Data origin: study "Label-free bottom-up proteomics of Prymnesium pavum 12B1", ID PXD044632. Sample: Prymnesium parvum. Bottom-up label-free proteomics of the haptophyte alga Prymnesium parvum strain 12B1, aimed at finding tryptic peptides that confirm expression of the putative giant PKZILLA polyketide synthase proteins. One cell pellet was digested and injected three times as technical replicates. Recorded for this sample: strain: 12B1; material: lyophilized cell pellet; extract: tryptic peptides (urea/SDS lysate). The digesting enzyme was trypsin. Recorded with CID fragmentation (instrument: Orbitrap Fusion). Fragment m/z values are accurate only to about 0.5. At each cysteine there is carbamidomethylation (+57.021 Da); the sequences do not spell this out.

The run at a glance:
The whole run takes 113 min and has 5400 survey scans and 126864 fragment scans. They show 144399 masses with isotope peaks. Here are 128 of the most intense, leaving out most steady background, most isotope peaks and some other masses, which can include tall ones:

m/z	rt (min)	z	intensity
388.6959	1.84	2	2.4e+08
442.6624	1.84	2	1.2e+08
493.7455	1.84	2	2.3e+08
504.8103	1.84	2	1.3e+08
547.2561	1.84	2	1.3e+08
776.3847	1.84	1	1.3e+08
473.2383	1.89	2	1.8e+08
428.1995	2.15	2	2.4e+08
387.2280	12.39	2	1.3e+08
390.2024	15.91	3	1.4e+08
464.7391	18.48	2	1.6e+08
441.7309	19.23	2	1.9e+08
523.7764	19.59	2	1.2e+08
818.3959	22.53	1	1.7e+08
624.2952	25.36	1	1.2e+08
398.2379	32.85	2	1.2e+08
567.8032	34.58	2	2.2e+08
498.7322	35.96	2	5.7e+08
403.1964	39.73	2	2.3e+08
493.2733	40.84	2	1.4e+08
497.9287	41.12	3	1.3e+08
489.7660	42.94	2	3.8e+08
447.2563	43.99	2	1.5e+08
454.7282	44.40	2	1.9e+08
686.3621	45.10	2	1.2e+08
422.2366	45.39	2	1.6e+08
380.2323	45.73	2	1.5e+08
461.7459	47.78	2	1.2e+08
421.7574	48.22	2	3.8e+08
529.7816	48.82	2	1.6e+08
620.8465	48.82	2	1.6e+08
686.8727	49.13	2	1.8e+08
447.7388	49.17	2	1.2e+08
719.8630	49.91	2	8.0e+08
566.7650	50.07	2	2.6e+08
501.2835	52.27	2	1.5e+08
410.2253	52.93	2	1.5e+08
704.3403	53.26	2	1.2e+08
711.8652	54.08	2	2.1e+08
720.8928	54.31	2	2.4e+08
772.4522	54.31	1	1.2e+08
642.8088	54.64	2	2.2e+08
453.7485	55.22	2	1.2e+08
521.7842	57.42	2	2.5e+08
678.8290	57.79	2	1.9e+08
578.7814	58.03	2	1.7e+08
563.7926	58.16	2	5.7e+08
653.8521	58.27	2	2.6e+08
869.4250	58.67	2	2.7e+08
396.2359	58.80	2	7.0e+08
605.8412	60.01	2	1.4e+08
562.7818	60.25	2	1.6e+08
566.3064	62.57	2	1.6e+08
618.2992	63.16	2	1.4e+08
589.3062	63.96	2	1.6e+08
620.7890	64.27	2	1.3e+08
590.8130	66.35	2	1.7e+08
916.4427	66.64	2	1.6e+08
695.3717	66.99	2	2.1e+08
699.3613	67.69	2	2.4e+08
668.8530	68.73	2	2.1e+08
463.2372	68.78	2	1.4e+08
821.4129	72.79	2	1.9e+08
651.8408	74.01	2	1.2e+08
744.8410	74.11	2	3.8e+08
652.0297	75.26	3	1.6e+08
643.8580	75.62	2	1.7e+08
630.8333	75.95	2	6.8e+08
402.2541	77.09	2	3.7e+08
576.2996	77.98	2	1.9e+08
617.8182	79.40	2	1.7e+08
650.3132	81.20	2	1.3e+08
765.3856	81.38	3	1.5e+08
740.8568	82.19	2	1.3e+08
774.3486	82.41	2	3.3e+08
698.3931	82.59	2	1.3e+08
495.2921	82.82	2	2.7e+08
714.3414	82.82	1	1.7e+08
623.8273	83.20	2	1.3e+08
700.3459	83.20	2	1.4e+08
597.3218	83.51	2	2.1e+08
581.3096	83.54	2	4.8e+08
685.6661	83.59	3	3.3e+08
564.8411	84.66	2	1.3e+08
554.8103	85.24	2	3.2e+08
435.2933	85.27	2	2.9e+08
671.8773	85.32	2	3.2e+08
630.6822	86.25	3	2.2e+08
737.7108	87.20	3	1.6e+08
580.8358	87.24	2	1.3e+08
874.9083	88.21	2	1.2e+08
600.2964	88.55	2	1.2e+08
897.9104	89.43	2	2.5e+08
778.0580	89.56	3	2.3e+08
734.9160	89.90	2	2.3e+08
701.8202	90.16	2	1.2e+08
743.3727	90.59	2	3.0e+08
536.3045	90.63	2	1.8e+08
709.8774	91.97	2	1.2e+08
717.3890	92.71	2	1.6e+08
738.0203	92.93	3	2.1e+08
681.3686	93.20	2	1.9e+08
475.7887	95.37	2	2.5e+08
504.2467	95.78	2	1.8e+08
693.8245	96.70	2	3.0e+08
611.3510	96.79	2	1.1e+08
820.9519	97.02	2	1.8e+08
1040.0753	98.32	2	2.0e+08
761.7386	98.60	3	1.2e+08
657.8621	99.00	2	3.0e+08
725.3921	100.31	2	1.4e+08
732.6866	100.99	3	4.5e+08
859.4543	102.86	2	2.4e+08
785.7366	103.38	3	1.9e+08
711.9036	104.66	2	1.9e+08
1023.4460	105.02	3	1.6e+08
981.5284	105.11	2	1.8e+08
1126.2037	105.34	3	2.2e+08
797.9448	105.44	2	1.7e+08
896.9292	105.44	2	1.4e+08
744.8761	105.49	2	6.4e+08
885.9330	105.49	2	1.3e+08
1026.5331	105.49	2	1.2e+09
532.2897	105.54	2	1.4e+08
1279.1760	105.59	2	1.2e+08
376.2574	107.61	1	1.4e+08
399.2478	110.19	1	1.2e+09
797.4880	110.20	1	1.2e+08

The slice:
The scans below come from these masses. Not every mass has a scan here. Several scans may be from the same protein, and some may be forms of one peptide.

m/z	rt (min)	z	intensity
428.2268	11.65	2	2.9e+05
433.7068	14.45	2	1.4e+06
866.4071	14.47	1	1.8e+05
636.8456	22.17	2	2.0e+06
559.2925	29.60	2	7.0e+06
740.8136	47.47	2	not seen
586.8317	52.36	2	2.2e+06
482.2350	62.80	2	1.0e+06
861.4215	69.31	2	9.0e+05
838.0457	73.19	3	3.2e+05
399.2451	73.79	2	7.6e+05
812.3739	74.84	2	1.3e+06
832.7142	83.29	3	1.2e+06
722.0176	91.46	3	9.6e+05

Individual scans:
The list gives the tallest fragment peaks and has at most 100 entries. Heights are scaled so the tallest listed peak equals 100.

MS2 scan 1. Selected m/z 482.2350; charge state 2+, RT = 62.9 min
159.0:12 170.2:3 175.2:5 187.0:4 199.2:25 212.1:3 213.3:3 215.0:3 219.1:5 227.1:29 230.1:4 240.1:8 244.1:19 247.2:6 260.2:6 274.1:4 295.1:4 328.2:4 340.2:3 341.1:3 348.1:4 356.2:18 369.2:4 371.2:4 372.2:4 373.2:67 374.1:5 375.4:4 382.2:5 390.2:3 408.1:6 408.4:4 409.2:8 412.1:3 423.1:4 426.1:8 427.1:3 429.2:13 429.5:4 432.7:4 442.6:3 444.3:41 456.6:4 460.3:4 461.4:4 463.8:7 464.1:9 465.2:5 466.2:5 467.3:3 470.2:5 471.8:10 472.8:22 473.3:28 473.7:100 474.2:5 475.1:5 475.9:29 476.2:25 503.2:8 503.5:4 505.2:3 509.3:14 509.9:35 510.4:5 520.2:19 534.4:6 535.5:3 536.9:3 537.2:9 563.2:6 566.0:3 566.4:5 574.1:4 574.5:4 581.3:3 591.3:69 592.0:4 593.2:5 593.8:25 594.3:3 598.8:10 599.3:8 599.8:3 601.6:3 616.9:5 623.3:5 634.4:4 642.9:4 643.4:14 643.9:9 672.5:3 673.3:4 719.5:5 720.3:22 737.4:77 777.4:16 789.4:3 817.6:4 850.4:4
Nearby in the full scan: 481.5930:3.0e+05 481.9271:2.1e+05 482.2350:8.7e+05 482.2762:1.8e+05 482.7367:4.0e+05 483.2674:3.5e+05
Likeliest peptide: WGEFAPTR
Estimated confidence: 0.99
Annotation:
444.3,y4
591.3,y5
720.3,y6
777.4,y7
244.1,b2
520.2,b4
789.4,b7
227.1,b2-NH3
356.2,y3-NH3 or b3-NH3
373.2,y3 or b3
473.7,p-H2O^2+

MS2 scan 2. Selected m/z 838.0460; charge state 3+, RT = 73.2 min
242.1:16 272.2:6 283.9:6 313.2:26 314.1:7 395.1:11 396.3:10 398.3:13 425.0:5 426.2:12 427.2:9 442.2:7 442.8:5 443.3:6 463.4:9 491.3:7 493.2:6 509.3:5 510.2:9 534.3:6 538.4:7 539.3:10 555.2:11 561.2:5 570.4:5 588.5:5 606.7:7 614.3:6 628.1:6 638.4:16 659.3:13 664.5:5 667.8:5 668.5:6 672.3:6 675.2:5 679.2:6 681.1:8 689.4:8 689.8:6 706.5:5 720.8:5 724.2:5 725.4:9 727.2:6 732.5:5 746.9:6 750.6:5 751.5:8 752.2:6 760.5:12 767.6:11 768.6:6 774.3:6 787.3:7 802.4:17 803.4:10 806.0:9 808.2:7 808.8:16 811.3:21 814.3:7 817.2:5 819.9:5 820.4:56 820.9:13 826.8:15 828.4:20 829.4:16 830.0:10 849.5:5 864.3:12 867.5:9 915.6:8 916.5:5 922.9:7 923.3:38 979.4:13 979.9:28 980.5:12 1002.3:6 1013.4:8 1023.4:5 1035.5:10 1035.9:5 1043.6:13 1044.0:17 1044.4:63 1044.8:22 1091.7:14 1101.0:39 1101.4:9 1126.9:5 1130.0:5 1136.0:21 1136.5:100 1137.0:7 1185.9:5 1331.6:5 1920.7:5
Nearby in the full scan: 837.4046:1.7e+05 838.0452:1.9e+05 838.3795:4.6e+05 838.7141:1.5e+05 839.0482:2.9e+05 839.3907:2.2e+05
Likeliest peptide: LQAIELTQDGGDSLM[+15.9949]GDDGHNGPR
Estimated confidence: 0.99
Annotation:
272.2,y2
867.5,y8
808.8,y16^2+
539.3,y16^3+
923.3,y18^2+
979.4,y19^2+
1044.4,y20^2+
1136.5,y22^2+
242.1,b2
313.2,b3
555.2,b5
668.5,b6
849.5,y8-H2O
538.4,b5-NH3
398.3,a4
426.2,b4 or y4-NH3

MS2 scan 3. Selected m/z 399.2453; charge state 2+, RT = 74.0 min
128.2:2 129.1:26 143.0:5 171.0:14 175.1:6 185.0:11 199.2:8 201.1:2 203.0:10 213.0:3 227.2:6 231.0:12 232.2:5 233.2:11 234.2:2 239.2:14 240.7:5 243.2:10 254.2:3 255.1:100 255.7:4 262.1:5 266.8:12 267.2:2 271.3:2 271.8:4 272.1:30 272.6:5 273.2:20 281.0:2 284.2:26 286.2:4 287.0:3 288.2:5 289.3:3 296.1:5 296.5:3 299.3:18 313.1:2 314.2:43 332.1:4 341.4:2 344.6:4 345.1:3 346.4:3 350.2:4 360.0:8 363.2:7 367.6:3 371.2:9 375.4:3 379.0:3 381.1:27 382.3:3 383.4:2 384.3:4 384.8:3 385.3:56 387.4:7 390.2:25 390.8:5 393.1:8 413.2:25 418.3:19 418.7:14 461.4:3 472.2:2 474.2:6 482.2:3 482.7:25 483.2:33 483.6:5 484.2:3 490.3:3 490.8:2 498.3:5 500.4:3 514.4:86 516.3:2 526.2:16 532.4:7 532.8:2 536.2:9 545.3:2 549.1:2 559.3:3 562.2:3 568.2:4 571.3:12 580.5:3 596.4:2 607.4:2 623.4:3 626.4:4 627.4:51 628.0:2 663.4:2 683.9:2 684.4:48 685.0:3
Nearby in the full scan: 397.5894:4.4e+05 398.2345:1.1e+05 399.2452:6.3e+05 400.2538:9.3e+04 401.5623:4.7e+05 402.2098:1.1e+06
Likeliest peptide: LGLELPR
Estimated confidence: 0.99
Annotation:
175.1,y1
272.1,y2
385.3,y3
514.4,y4
627.4,y5
314.2,y5^2+
684.4,y6
171.0,b2
284.2,b3
413.2,b4
526.2,b5
623.4,b6
255.1,y2-NH3
390.2,p-H2O^2+

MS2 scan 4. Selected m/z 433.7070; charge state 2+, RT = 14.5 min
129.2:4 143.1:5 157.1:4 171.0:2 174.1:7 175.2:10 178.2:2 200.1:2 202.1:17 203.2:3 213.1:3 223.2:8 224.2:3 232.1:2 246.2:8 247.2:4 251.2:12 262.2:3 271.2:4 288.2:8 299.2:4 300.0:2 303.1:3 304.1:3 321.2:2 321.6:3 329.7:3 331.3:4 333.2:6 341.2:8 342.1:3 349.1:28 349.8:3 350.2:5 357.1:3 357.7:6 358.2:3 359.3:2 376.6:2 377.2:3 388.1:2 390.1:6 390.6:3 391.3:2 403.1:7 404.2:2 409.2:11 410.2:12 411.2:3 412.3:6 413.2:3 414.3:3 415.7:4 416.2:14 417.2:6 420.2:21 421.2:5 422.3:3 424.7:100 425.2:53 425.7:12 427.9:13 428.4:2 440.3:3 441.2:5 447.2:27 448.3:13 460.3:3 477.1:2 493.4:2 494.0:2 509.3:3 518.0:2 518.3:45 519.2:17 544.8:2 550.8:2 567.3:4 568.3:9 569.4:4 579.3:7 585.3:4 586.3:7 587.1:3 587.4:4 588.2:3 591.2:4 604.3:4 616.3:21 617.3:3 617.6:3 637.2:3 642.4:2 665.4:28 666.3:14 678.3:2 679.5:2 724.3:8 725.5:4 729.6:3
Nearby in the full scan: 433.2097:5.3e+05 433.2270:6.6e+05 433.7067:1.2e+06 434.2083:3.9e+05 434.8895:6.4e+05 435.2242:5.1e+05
Likeliest peptide: NSFAGGASR
Estimated confidence: 0.99
Annotation:
175.2,y1
262.2,y2
447.2,y5
518.3,y6
665.4,y7
202.1,b2
349.1,b3
420.2,b4
331.3,b3-H2O
460.3,b5-NH3
321.2,a3
424.7,p-H2O^2+
421.2,b4 iso1
519.2,y6 iso1
666.3,y7 iso1

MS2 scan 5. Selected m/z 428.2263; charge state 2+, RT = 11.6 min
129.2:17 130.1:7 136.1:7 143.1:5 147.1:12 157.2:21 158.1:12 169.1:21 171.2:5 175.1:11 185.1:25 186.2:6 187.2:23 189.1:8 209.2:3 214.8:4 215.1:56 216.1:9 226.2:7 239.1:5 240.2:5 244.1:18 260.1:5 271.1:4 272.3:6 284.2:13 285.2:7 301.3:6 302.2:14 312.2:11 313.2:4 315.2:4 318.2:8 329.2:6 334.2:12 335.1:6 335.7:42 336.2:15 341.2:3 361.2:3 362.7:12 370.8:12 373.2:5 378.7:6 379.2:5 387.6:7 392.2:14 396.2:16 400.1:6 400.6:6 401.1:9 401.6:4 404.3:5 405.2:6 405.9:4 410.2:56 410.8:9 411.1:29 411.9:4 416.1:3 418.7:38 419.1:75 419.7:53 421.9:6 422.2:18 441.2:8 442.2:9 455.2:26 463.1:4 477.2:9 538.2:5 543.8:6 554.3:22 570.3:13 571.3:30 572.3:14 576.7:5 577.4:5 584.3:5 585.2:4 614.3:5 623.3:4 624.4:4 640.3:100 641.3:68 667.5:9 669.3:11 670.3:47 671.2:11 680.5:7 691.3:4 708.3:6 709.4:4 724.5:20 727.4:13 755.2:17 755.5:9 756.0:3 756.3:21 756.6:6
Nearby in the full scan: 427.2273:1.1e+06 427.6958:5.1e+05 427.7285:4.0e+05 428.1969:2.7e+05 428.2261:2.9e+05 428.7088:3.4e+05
Likeliest peptide: MGLVHNGK
Estimated confidence: 0.99
Annotation:
147.1,y1
318.2,y3
455.2,y4
554.3,y5
667.5,y6
334.2,y6^2+
724.5,y7
362.7,y7^2+
189.1,b2
302.2,b3
401.1,b4
538.2,b5
129.2,y1-H2O
187.2,y2-NH3
171.2,b2-H2O
284.2,b3-H2O
691.3,b7-H2O
419.1,p-H2O^2+

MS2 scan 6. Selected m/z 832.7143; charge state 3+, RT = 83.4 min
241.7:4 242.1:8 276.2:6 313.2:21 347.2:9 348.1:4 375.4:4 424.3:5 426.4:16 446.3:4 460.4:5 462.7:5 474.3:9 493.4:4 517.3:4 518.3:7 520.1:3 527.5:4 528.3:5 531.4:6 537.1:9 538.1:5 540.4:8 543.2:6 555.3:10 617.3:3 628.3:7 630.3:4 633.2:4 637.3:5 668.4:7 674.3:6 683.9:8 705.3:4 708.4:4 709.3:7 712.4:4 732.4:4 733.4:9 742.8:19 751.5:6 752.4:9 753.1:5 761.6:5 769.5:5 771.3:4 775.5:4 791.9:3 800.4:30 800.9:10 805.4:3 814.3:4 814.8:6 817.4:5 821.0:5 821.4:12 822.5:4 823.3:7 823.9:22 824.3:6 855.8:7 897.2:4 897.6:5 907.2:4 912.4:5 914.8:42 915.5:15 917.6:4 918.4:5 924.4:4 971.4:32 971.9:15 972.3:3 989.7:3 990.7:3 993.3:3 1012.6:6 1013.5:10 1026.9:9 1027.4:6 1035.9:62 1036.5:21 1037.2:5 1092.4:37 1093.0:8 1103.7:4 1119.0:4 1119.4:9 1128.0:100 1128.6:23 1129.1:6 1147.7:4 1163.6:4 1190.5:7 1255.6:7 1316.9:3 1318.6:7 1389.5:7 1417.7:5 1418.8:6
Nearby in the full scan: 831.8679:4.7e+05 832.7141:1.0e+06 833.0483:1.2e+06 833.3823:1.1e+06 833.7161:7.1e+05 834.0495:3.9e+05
Relative to scan 2, this peptide measures about 16.00 Da lighter. Recurring here: scan 2's b2, b3, b5 and b6. Shifted by that mass, divided by the ion's charge: that scan's y16^2+ to 800.4, y18^2+ to 914.8, y19^2+ to 971.4, y20^2+ to 1035.9, y22^2+ to 1128.0.
Likeliest peptide: LQAIELTQDGGDSLMGDDGHNGPR
Estimated confidence: 0.99
Annotation:
637.3,y6
752.4,y7
924.4,y9
1255.6,y12
628.3,y12^2+
742.8,y15^2+
800.4,y16^2+
914.8,y18^2+
971.4,y19^2+
1035.9,y20^2+
1092.4,y21^2+
1128.0,y22^2+
242.1,b2
313.2,b3
426.4,b4
555.3,b5
668.4,b6
769.5,b7
897.6,b8
1012.6,b9
751.5,b7-H2O
1119.4,y22-H2O^2+ or y22-NH3^2+

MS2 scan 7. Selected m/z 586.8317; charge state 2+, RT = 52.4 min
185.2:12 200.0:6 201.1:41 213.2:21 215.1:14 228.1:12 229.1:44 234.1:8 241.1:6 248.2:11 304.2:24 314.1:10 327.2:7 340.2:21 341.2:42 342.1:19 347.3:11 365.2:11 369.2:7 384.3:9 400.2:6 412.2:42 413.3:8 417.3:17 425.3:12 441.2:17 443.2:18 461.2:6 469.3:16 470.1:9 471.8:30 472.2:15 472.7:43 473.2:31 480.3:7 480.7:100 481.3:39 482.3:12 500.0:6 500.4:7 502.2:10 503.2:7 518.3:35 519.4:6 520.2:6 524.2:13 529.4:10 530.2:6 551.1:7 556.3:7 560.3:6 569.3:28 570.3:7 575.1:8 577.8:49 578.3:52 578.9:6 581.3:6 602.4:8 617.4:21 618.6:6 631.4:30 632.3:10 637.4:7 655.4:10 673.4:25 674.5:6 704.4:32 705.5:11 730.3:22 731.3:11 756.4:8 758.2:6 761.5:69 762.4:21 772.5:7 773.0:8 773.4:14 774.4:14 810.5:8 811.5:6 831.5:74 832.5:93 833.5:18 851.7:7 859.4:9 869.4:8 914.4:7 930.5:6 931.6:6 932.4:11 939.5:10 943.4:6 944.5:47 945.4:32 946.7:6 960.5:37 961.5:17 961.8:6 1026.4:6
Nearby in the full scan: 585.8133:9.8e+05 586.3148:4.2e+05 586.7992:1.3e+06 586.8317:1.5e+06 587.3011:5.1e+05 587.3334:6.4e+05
Likeliest peptide: IVQAGSVTLER
Estimated confidence: 0.99
Annotation:
304.2,y2
417.3,y3
518.3,y4
617.4,y5
704.4,y6
761.5,y7
832.5,y8
960.5,y9
480.7,y9^2+
213.2,b2
341.2,b3
412.2,b4
469.3,b5
556.3,b6
655.4,b7
756.4,b8
869.4,b9
400.2,y3-NH3
943.4,y9-NH3
637.4,b7-H2O
185.2,a2
384.3,a4
441.2,a5
578.3,p-H2O^2+
413.3,b4 iso1
519.4,y4 iso1
618.6,y5 iso1
705.5,y6 iso1
762.4,y7 iso1
833.5,y8 iso1
961.5,y9 iso1

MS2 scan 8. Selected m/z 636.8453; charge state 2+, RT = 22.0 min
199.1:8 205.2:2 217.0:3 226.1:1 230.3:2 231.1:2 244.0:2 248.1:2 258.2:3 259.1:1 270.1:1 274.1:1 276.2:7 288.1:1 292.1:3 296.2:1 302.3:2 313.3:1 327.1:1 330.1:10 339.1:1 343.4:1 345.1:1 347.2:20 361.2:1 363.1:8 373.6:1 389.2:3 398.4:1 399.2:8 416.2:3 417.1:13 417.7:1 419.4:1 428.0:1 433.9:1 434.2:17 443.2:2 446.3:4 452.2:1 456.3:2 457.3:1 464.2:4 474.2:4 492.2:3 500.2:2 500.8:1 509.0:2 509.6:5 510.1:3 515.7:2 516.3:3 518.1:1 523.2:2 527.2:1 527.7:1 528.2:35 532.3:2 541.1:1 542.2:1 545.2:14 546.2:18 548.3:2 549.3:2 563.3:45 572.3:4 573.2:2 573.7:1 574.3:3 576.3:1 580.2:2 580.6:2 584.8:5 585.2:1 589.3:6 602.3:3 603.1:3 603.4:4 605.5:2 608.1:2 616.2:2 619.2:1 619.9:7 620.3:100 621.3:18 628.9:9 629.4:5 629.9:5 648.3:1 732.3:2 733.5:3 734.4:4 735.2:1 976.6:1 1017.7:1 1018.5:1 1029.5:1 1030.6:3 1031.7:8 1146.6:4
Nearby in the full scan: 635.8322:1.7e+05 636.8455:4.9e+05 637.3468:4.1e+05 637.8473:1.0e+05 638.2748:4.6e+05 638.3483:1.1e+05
Likeliest peptide: none found

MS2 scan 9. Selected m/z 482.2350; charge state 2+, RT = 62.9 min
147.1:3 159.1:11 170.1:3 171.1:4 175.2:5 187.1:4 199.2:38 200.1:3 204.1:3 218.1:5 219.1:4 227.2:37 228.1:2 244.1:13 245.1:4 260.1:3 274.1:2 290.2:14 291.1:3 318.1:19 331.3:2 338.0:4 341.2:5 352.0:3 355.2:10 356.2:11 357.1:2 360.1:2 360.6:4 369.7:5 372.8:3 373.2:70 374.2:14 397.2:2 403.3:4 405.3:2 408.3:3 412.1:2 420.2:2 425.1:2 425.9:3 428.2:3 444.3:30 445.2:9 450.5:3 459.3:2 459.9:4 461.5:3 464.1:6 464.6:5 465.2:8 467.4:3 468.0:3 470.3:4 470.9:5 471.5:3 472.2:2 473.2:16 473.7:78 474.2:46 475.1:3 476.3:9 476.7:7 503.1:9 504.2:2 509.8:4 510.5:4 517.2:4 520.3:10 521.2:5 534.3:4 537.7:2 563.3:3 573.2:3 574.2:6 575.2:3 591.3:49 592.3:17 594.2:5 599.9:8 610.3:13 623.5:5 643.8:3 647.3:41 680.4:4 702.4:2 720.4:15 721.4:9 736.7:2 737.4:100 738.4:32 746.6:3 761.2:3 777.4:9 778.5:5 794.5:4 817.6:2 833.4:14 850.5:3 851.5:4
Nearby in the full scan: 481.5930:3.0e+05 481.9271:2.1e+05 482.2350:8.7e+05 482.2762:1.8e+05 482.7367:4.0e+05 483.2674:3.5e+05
Same precursor as scan 1 and at about the same time. Recurring here: that scan's b2, b4, y4, y5, y6 and y7.
Likeliest peptide: WGEFAPTR
Estimated confidence: 0.99
Annotation:
175.2,y1
444.3,y4
591.3,y5
720.4,y6
777.4,y7
244.1,b2
520.3,b4
702.4,y6-H2O
355.2,b3-H2O
356.2,y3-NH3 or b3-NH3
373.2,b3 or y3
473.2,p-H2O^2+
445.2,y4 iso1
592.3,y5 iso1
721.4,y6 iso1
778.5,y7 iso1

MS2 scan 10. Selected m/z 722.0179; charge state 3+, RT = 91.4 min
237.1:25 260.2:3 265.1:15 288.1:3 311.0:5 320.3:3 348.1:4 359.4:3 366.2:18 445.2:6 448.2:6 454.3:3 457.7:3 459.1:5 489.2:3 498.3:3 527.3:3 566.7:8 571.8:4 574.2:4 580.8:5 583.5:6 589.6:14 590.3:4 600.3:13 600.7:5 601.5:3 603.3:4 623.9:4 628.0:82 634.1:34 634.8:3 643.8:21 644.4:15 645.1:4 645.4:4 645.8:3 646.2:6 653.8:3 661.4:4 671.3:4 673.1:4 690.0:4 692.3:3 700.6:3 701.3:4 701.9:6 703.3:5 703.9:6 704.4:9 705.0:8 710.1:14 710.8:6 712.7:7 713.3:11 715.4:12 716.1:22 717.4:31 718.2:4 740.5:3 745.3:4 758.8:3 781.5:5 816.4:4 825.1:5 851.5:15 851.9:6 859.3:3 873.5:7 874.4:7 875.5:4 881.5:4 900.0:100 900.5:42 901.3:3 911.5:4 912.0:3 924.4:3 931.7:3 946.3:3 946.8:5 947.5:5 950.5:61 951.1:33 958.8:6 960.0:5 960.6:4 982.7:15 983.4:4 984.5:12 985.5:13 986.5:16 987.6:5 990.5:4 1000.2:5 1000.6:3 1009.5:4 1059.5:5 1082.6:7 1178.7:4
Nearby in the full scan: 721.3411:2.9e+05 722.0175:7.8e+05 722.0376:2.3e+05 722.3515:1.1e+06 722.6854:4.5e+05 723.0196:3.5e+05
Likeliest peptide: TYTPGELIFRPGDPGDCLR
Estimated confidence: 0.99
Annotation:
448.2,y3
717.4,y6
986.5,y9
851.5,y15^2+
900.0,y16^2+
600.3,y16^3+
950.5,y17^2+
634.1,y17^3+
265.1,b2
366.2,b3
1178.7,b10
589.6,b10^2+
715.4,b13-H2O^2+
237.1,a2
718.2,y6 iso1
987.6,y9 iso1

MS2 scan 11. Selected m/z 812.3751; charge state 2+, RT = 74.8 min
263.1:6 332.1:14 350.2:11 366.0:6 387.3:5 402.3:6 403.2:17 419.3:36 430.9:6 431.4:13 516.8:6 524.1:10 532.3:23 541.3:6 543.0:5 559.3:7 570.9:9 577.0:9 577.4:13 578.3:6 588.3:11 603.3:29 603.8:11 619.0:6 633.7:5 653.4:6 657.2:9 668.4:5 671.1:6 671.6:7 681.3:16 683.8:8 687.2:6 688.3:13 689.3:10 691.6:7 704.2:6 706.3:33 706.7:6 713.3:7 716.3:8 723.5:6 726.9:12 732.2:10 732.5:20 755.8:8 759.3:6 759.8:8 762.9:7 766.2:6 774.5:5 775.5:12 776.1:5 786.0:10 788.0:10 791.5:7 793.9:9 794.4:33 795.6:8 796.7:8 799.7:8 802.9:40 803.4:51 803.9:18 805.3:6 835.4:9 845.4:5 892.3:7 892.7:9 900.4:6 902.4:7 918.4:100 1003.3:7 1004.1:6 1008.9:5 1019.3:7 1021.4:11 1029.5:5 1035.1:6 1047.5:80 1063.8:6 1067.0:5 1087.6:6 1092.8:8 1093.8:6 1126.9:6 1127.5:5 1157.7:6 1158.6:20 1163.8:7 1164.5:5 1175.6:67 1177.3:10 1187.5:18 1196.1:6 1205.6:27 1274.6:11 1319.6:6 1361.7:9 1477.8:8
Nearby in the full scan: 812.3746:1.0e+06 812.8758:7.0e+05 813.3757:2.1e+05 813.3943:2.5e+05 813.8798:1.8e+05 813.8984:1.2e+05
Likeliest peptide: FDSVQEGEEAINSAK
Estimated confidence: 0.99
Annotation:
419.3,y4
532.3,y5
603.3,y6
732.5,y7
918.4,y9
1047.5,y10
1175.6,y11
588.3,y11^2+
1274.6,y12
1361.7,y13
681.3,y13^2+
263.1,b2
350.2,b3
577.4,b5
706.3,b6
892.7,b8
1021.4,b9
1205.6,b11
1319.6,b12
1477.8,b14
402.3,y4-NH3
1029.5,y10-H2O
1157.7,y11-H2O
1158.6,y11-NH3
332.1,b3-H2O
559.3,b5-H2O
688.3,b6-H2O
1187.5,b11-H2O
431.4,b4-H2O or y8^2+
803.4,p-H2O^2+
578.3,b5 iso1

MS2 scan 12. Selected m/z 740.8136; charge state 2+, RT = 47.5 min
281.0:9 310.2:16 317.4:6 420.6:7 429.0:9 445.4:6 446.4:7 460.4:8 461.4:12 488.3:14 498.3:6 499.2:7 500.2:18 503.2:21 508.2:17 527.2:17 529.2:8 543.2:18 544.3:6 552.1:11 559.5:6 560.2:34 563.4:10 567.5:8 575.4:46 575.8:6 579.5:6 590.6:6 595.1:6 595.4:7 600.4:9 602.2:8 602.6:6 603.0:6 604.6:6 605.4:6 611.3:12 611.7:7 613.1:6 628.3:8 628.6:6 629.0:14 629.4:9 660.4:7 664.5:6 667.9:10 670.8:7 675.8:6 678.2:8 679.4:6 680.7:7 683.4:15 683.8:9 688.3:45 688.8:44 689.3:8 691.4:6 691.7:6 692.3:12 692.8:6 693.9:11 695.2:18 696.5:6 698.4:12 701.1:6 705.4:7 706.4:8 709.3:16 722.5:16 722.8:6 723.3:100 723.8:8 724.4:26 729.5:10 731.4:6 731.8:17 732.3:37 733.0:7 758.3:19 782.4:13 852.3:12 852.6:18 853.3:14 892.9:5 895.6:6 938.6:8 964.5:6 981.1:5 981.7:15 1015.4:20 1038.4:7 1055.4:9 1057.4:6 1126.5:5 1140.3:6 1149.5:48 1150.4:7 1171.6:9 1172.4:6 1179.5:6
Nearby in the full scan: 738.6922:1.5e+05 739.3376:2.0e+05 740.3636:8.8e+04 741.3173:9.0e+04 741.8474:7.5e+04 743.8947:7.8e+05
Likeliest peptide: DSEPAEEPQGMYK
Estimated confidence: 0.99
Annotation:
310.2,y2
498.3,y4
723.3,y6
852.6,y7
1149.5,y10
575.4,y10^2+
683.4,y12^2+
429.0,b4
500.2,b5
629.4,b6
758.3,b7
1171.6,b11
706.4,y6-NH3
964.5,y8-NH3
611.3,b6-H2O
731.8,p-H2O^2+
1150.4,y10 iso1

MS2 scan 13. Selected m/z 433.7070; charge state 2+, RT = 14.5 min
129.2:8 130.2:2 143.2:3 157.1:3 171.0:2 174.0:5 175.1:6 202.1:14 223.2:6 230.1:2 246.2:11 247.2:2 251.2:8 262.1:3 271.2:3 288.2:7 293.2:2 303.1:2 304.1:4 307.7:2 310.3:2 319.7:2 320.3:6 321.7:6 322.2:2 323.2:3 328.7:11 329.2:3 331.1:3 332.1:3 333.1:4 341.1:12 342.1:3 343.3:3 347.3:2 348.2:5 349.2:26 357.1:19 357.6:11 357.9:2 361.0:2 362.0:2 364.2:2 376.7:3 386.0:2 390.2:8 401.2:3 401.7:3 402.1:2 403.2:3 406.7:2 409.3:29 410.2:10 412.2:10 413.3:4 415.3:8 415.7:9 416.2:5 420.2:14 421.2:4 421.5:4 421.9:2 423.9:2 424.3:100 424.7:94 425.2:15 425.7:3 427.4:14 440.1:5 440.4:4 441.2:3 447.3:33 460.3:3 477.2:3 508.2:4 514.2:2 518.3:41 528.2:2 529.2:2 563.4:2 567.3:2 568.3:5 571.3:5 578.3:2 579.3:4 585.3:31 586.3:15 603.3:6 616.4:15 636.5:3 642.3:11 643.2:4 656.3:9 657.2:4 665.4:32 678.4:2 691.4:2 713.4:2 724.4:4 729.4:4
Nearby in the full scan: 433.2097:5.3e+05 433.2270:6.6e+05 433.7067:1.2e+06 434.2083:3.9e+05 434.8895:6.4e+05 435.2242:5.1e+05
Same precursor as scan 4 and at about the same time. The peaks in common include scan 4's b2, b3, b4, y1, y2, y5, y6 and y7.
Likeliest peptide: NSFAGGASR
Estimated confidence: 0.99
Annotation:
175.1,y1
262.1,y2
390.2,y4
447.3,y5
518.3,y6
665.4,y7
202.1,b2
349.2,b3
420.2,b4
477.2,b5
157.1,y1-H2O
403.2,b4-NH3
460.3,b5-NH3
424.3,p-H2O^2+
421.2,b4 iso1

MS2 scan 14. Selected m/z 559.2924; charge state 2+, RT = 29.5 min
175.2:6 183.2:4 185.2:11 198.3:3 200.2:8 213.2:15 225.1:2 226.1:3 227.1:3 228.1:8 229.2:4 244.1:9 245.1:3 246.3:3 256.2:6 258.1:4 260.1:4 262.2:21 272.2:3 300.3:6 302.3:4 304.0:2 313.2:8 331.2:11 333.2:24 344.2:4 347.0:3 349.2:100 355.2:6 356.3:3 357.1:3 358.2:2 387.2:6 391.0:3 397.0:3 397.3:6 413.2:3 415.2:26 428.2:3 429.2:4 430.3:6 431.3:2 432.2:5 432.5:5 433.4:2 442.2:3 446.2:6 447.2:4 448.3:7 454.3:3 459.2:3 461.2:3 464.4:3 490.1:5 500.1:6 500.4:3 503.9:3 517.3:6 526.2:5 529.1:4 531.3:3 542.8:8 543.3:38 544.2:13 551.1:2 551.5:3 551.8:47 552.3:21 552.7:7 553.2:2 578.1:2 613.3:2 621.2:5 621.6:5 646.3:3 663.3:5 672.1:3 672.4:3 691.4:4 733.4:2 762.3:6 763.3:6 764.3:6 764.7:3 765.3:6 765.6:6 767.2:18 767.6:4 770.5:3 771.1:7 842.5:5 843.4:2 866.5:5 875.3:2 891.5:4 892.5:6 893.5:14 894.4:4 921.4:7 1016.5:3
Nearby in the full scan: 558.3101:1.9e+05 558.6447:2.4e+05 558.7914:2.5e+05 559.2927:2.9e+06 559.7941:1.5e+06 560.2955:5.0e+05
Likeliest peptide: none found

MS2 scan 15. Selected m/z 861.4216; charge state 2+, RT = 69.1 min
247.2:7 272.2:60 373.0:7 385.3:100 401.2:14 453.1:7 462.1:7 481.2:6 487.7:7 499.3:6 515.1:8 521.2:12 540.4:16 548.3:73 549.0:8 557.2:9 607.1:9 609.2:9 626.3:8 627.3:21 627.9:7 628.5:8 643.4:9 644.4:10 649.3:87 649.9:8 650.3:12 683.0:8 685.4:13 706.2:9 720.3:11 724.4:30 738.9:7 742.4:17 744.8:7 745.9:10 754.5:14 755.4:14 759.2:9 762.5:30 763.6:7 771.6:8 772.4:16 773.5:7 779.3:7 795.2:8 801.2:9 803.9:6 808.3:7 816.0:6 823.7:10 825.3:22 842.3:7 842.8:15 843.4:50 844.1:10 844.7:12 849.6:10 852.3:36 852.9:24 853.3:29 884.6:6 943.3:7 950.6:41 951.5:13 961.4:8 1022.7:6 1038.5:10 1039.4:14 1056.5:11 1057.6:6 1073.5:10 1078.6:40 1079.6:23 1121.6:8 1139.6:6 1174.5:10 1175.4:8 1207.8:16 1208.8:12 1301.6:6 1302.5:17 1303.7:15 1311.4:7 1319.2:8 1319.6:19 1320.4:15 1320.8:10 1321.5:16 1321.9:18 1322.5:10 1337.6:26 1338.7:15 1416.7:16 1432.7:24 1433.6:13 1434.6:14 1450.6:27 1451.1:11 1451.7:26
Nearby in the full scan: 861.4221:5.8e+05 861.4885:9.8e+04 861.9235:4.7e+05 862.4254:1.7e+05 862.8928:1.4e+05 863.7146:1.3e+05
Likeliest peptide: TNNANEQSTLTYLPR
Estimated confidence: 0.99
Annotation:
272.2,y2
385.3,y3
548.3,y4
649.3,y5
762.5,y6
950.6,y8
1078.6,y9
1207.8,y10
401.2,b4
515.1,b5
644.4,b6
772.4,b7
1073.5,b10
1174.5,b11
1337.6,b12
1450.6,b13
626.3,b6-H2O
627.3,b6-NH3
755.4,b7-NH3
842.3,b8-NH3
943.3,b9-NH3
1056.5,b10-NH3
1319.6,b12-H2O
1432.7,b13-H2O
852.3,p-H2O^2+
763.6,y6 iso1
773.5,b7 iso1
951.5,y8 iso1
1057.6,b10-NH3 iso1
1079.6,y9 iso1
1175.4,b11 iso1
1208.8,y10 iso1
1320.4,b12-H2O iso1
1338.7,b12 iso1

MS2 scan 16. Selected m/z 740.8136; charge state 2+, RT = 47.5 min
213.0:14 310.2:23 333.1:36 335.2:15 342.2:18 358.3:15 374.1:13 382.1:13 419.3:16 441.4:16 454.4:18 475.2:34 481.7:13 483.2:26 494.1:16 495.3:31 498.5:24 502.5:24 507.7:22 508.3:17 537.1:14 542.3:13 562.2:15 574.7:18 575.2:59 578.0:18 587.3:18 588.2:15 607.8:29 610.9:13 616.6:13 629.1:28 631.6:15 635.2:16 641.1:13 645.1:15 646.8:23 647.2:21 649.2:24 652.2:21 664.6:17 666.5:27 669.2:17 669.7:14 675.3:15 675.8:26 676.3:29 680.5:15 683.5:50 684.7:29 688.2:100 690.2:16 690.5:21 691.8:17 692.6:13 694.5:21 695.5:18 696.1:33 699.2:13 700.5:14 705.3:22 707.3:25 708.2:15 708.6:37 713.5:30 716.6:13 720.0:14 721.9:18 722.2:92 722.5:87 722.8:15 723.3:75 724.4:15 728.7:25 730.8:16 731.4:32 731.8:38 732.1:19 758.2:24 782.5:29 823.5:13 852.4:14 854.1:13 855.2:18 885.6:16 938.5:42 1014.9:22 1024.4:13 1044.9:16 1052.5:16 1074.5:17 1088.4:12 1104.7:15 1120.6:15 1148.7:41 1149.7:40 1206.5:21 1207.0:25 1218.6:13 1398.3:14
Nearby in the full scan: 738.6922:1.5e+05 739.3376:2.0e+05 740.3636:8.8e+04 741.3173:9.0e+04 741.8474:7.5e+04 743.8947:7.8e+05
The same precursor as scan 12 and at about the same time. Recurring here: that scan's b6, b7, y2, y6, y7, y10^2+ and y12^2+.
Likeliest peptide: DSEPAEEPQGMYK
Estimated confidence: 0.99
Annotation:
310.2,y2
723.3,y6
852.4,y7
1052.5,y9
575.2,y10^2+
683.5,y12^2+
629.1,b6
758.2,b7
855.2,b8
731.8,p-H2O^2+
724.4,y6 iso1

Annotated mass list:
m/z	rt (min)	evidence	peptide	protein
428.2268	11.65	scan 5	MGLVHNGK	30S ribosomal protein S19, chloroplastic (A0AB34JIJ7)
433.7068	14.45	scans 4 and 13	NSFAGGASR	Cyclic nucleotide-binding domain-containing protein (A0AB34JVM0)
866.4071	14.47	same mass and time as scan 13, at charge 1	NSFAGGASR	Cyclic nucleotide-binding domain-containing protein (A0AB34JVM0)
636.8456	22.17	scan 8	unlabelled	-
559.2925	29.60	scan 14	unlabelled	-
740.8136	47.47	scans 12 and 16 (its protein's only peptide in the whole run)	DSEPAEEPQGMYK	EF-hand domain-containing protein (A0AB34KA44) (rests on one peptide)
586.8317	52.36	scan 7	IVQAGSVTLER	Cyclic nucleotide-binding domain-containing protein (A0AB34JVM0)
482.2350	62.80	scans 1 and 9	WGEFAPTR	30S ribosomal protein S19, chloroplastic (A0AB34JIJ7)
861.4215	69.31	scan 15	TNNANEQSTLTYLPR	Cyclic nucleotide-binding domain-containing protein (A0AB34JVM0)
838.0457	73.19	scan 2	LQAIELTQDGGDSLM[+15.9949]GDDGHNGPR	Cyclic nucleotide-binding domain-containing protein (A0AB34JVM0)
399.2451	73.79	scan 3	LGLELPR	Cyclic nucleotide-binding domain-containing protein (A0AB34JVM0)
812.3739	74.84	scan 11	FDSVQEGEEAINSAK	Cyclic nucleotide-binding domain-containing protein (A0AB34JVM0)
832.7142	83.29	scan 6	LQAIELTQDGGDSLMGDDGHNGPR	Cyclic nucleotide-binding domain-containing protein (A0AB34JVM0)
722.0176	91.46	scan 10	TYTPGELIFRPGDPGDCLR	Cyclic nucleotide-binding domain-containing protein (A0AB34JVM0)

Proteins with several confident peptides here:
- Scans 1, 5 and 9: 2 peptides of 30S ribosomal protein S19, chloroplastic (AB1Y20_022107, A0AB34JIJ7). These scans cover residues 176-183 and 199-206 of its 224 residues.
- Scans 2, 3, 4, 6, 7, 10, 11, 13 and 15: 7 peptides of Cyclic nucleotide-binding domain-containing protein (AB1Y20_019843, A0AB34JVM0). These scans cover residues 12-26, 91-114, 141-149, 192-206, 233-239 and 715-744 of its 939 residues.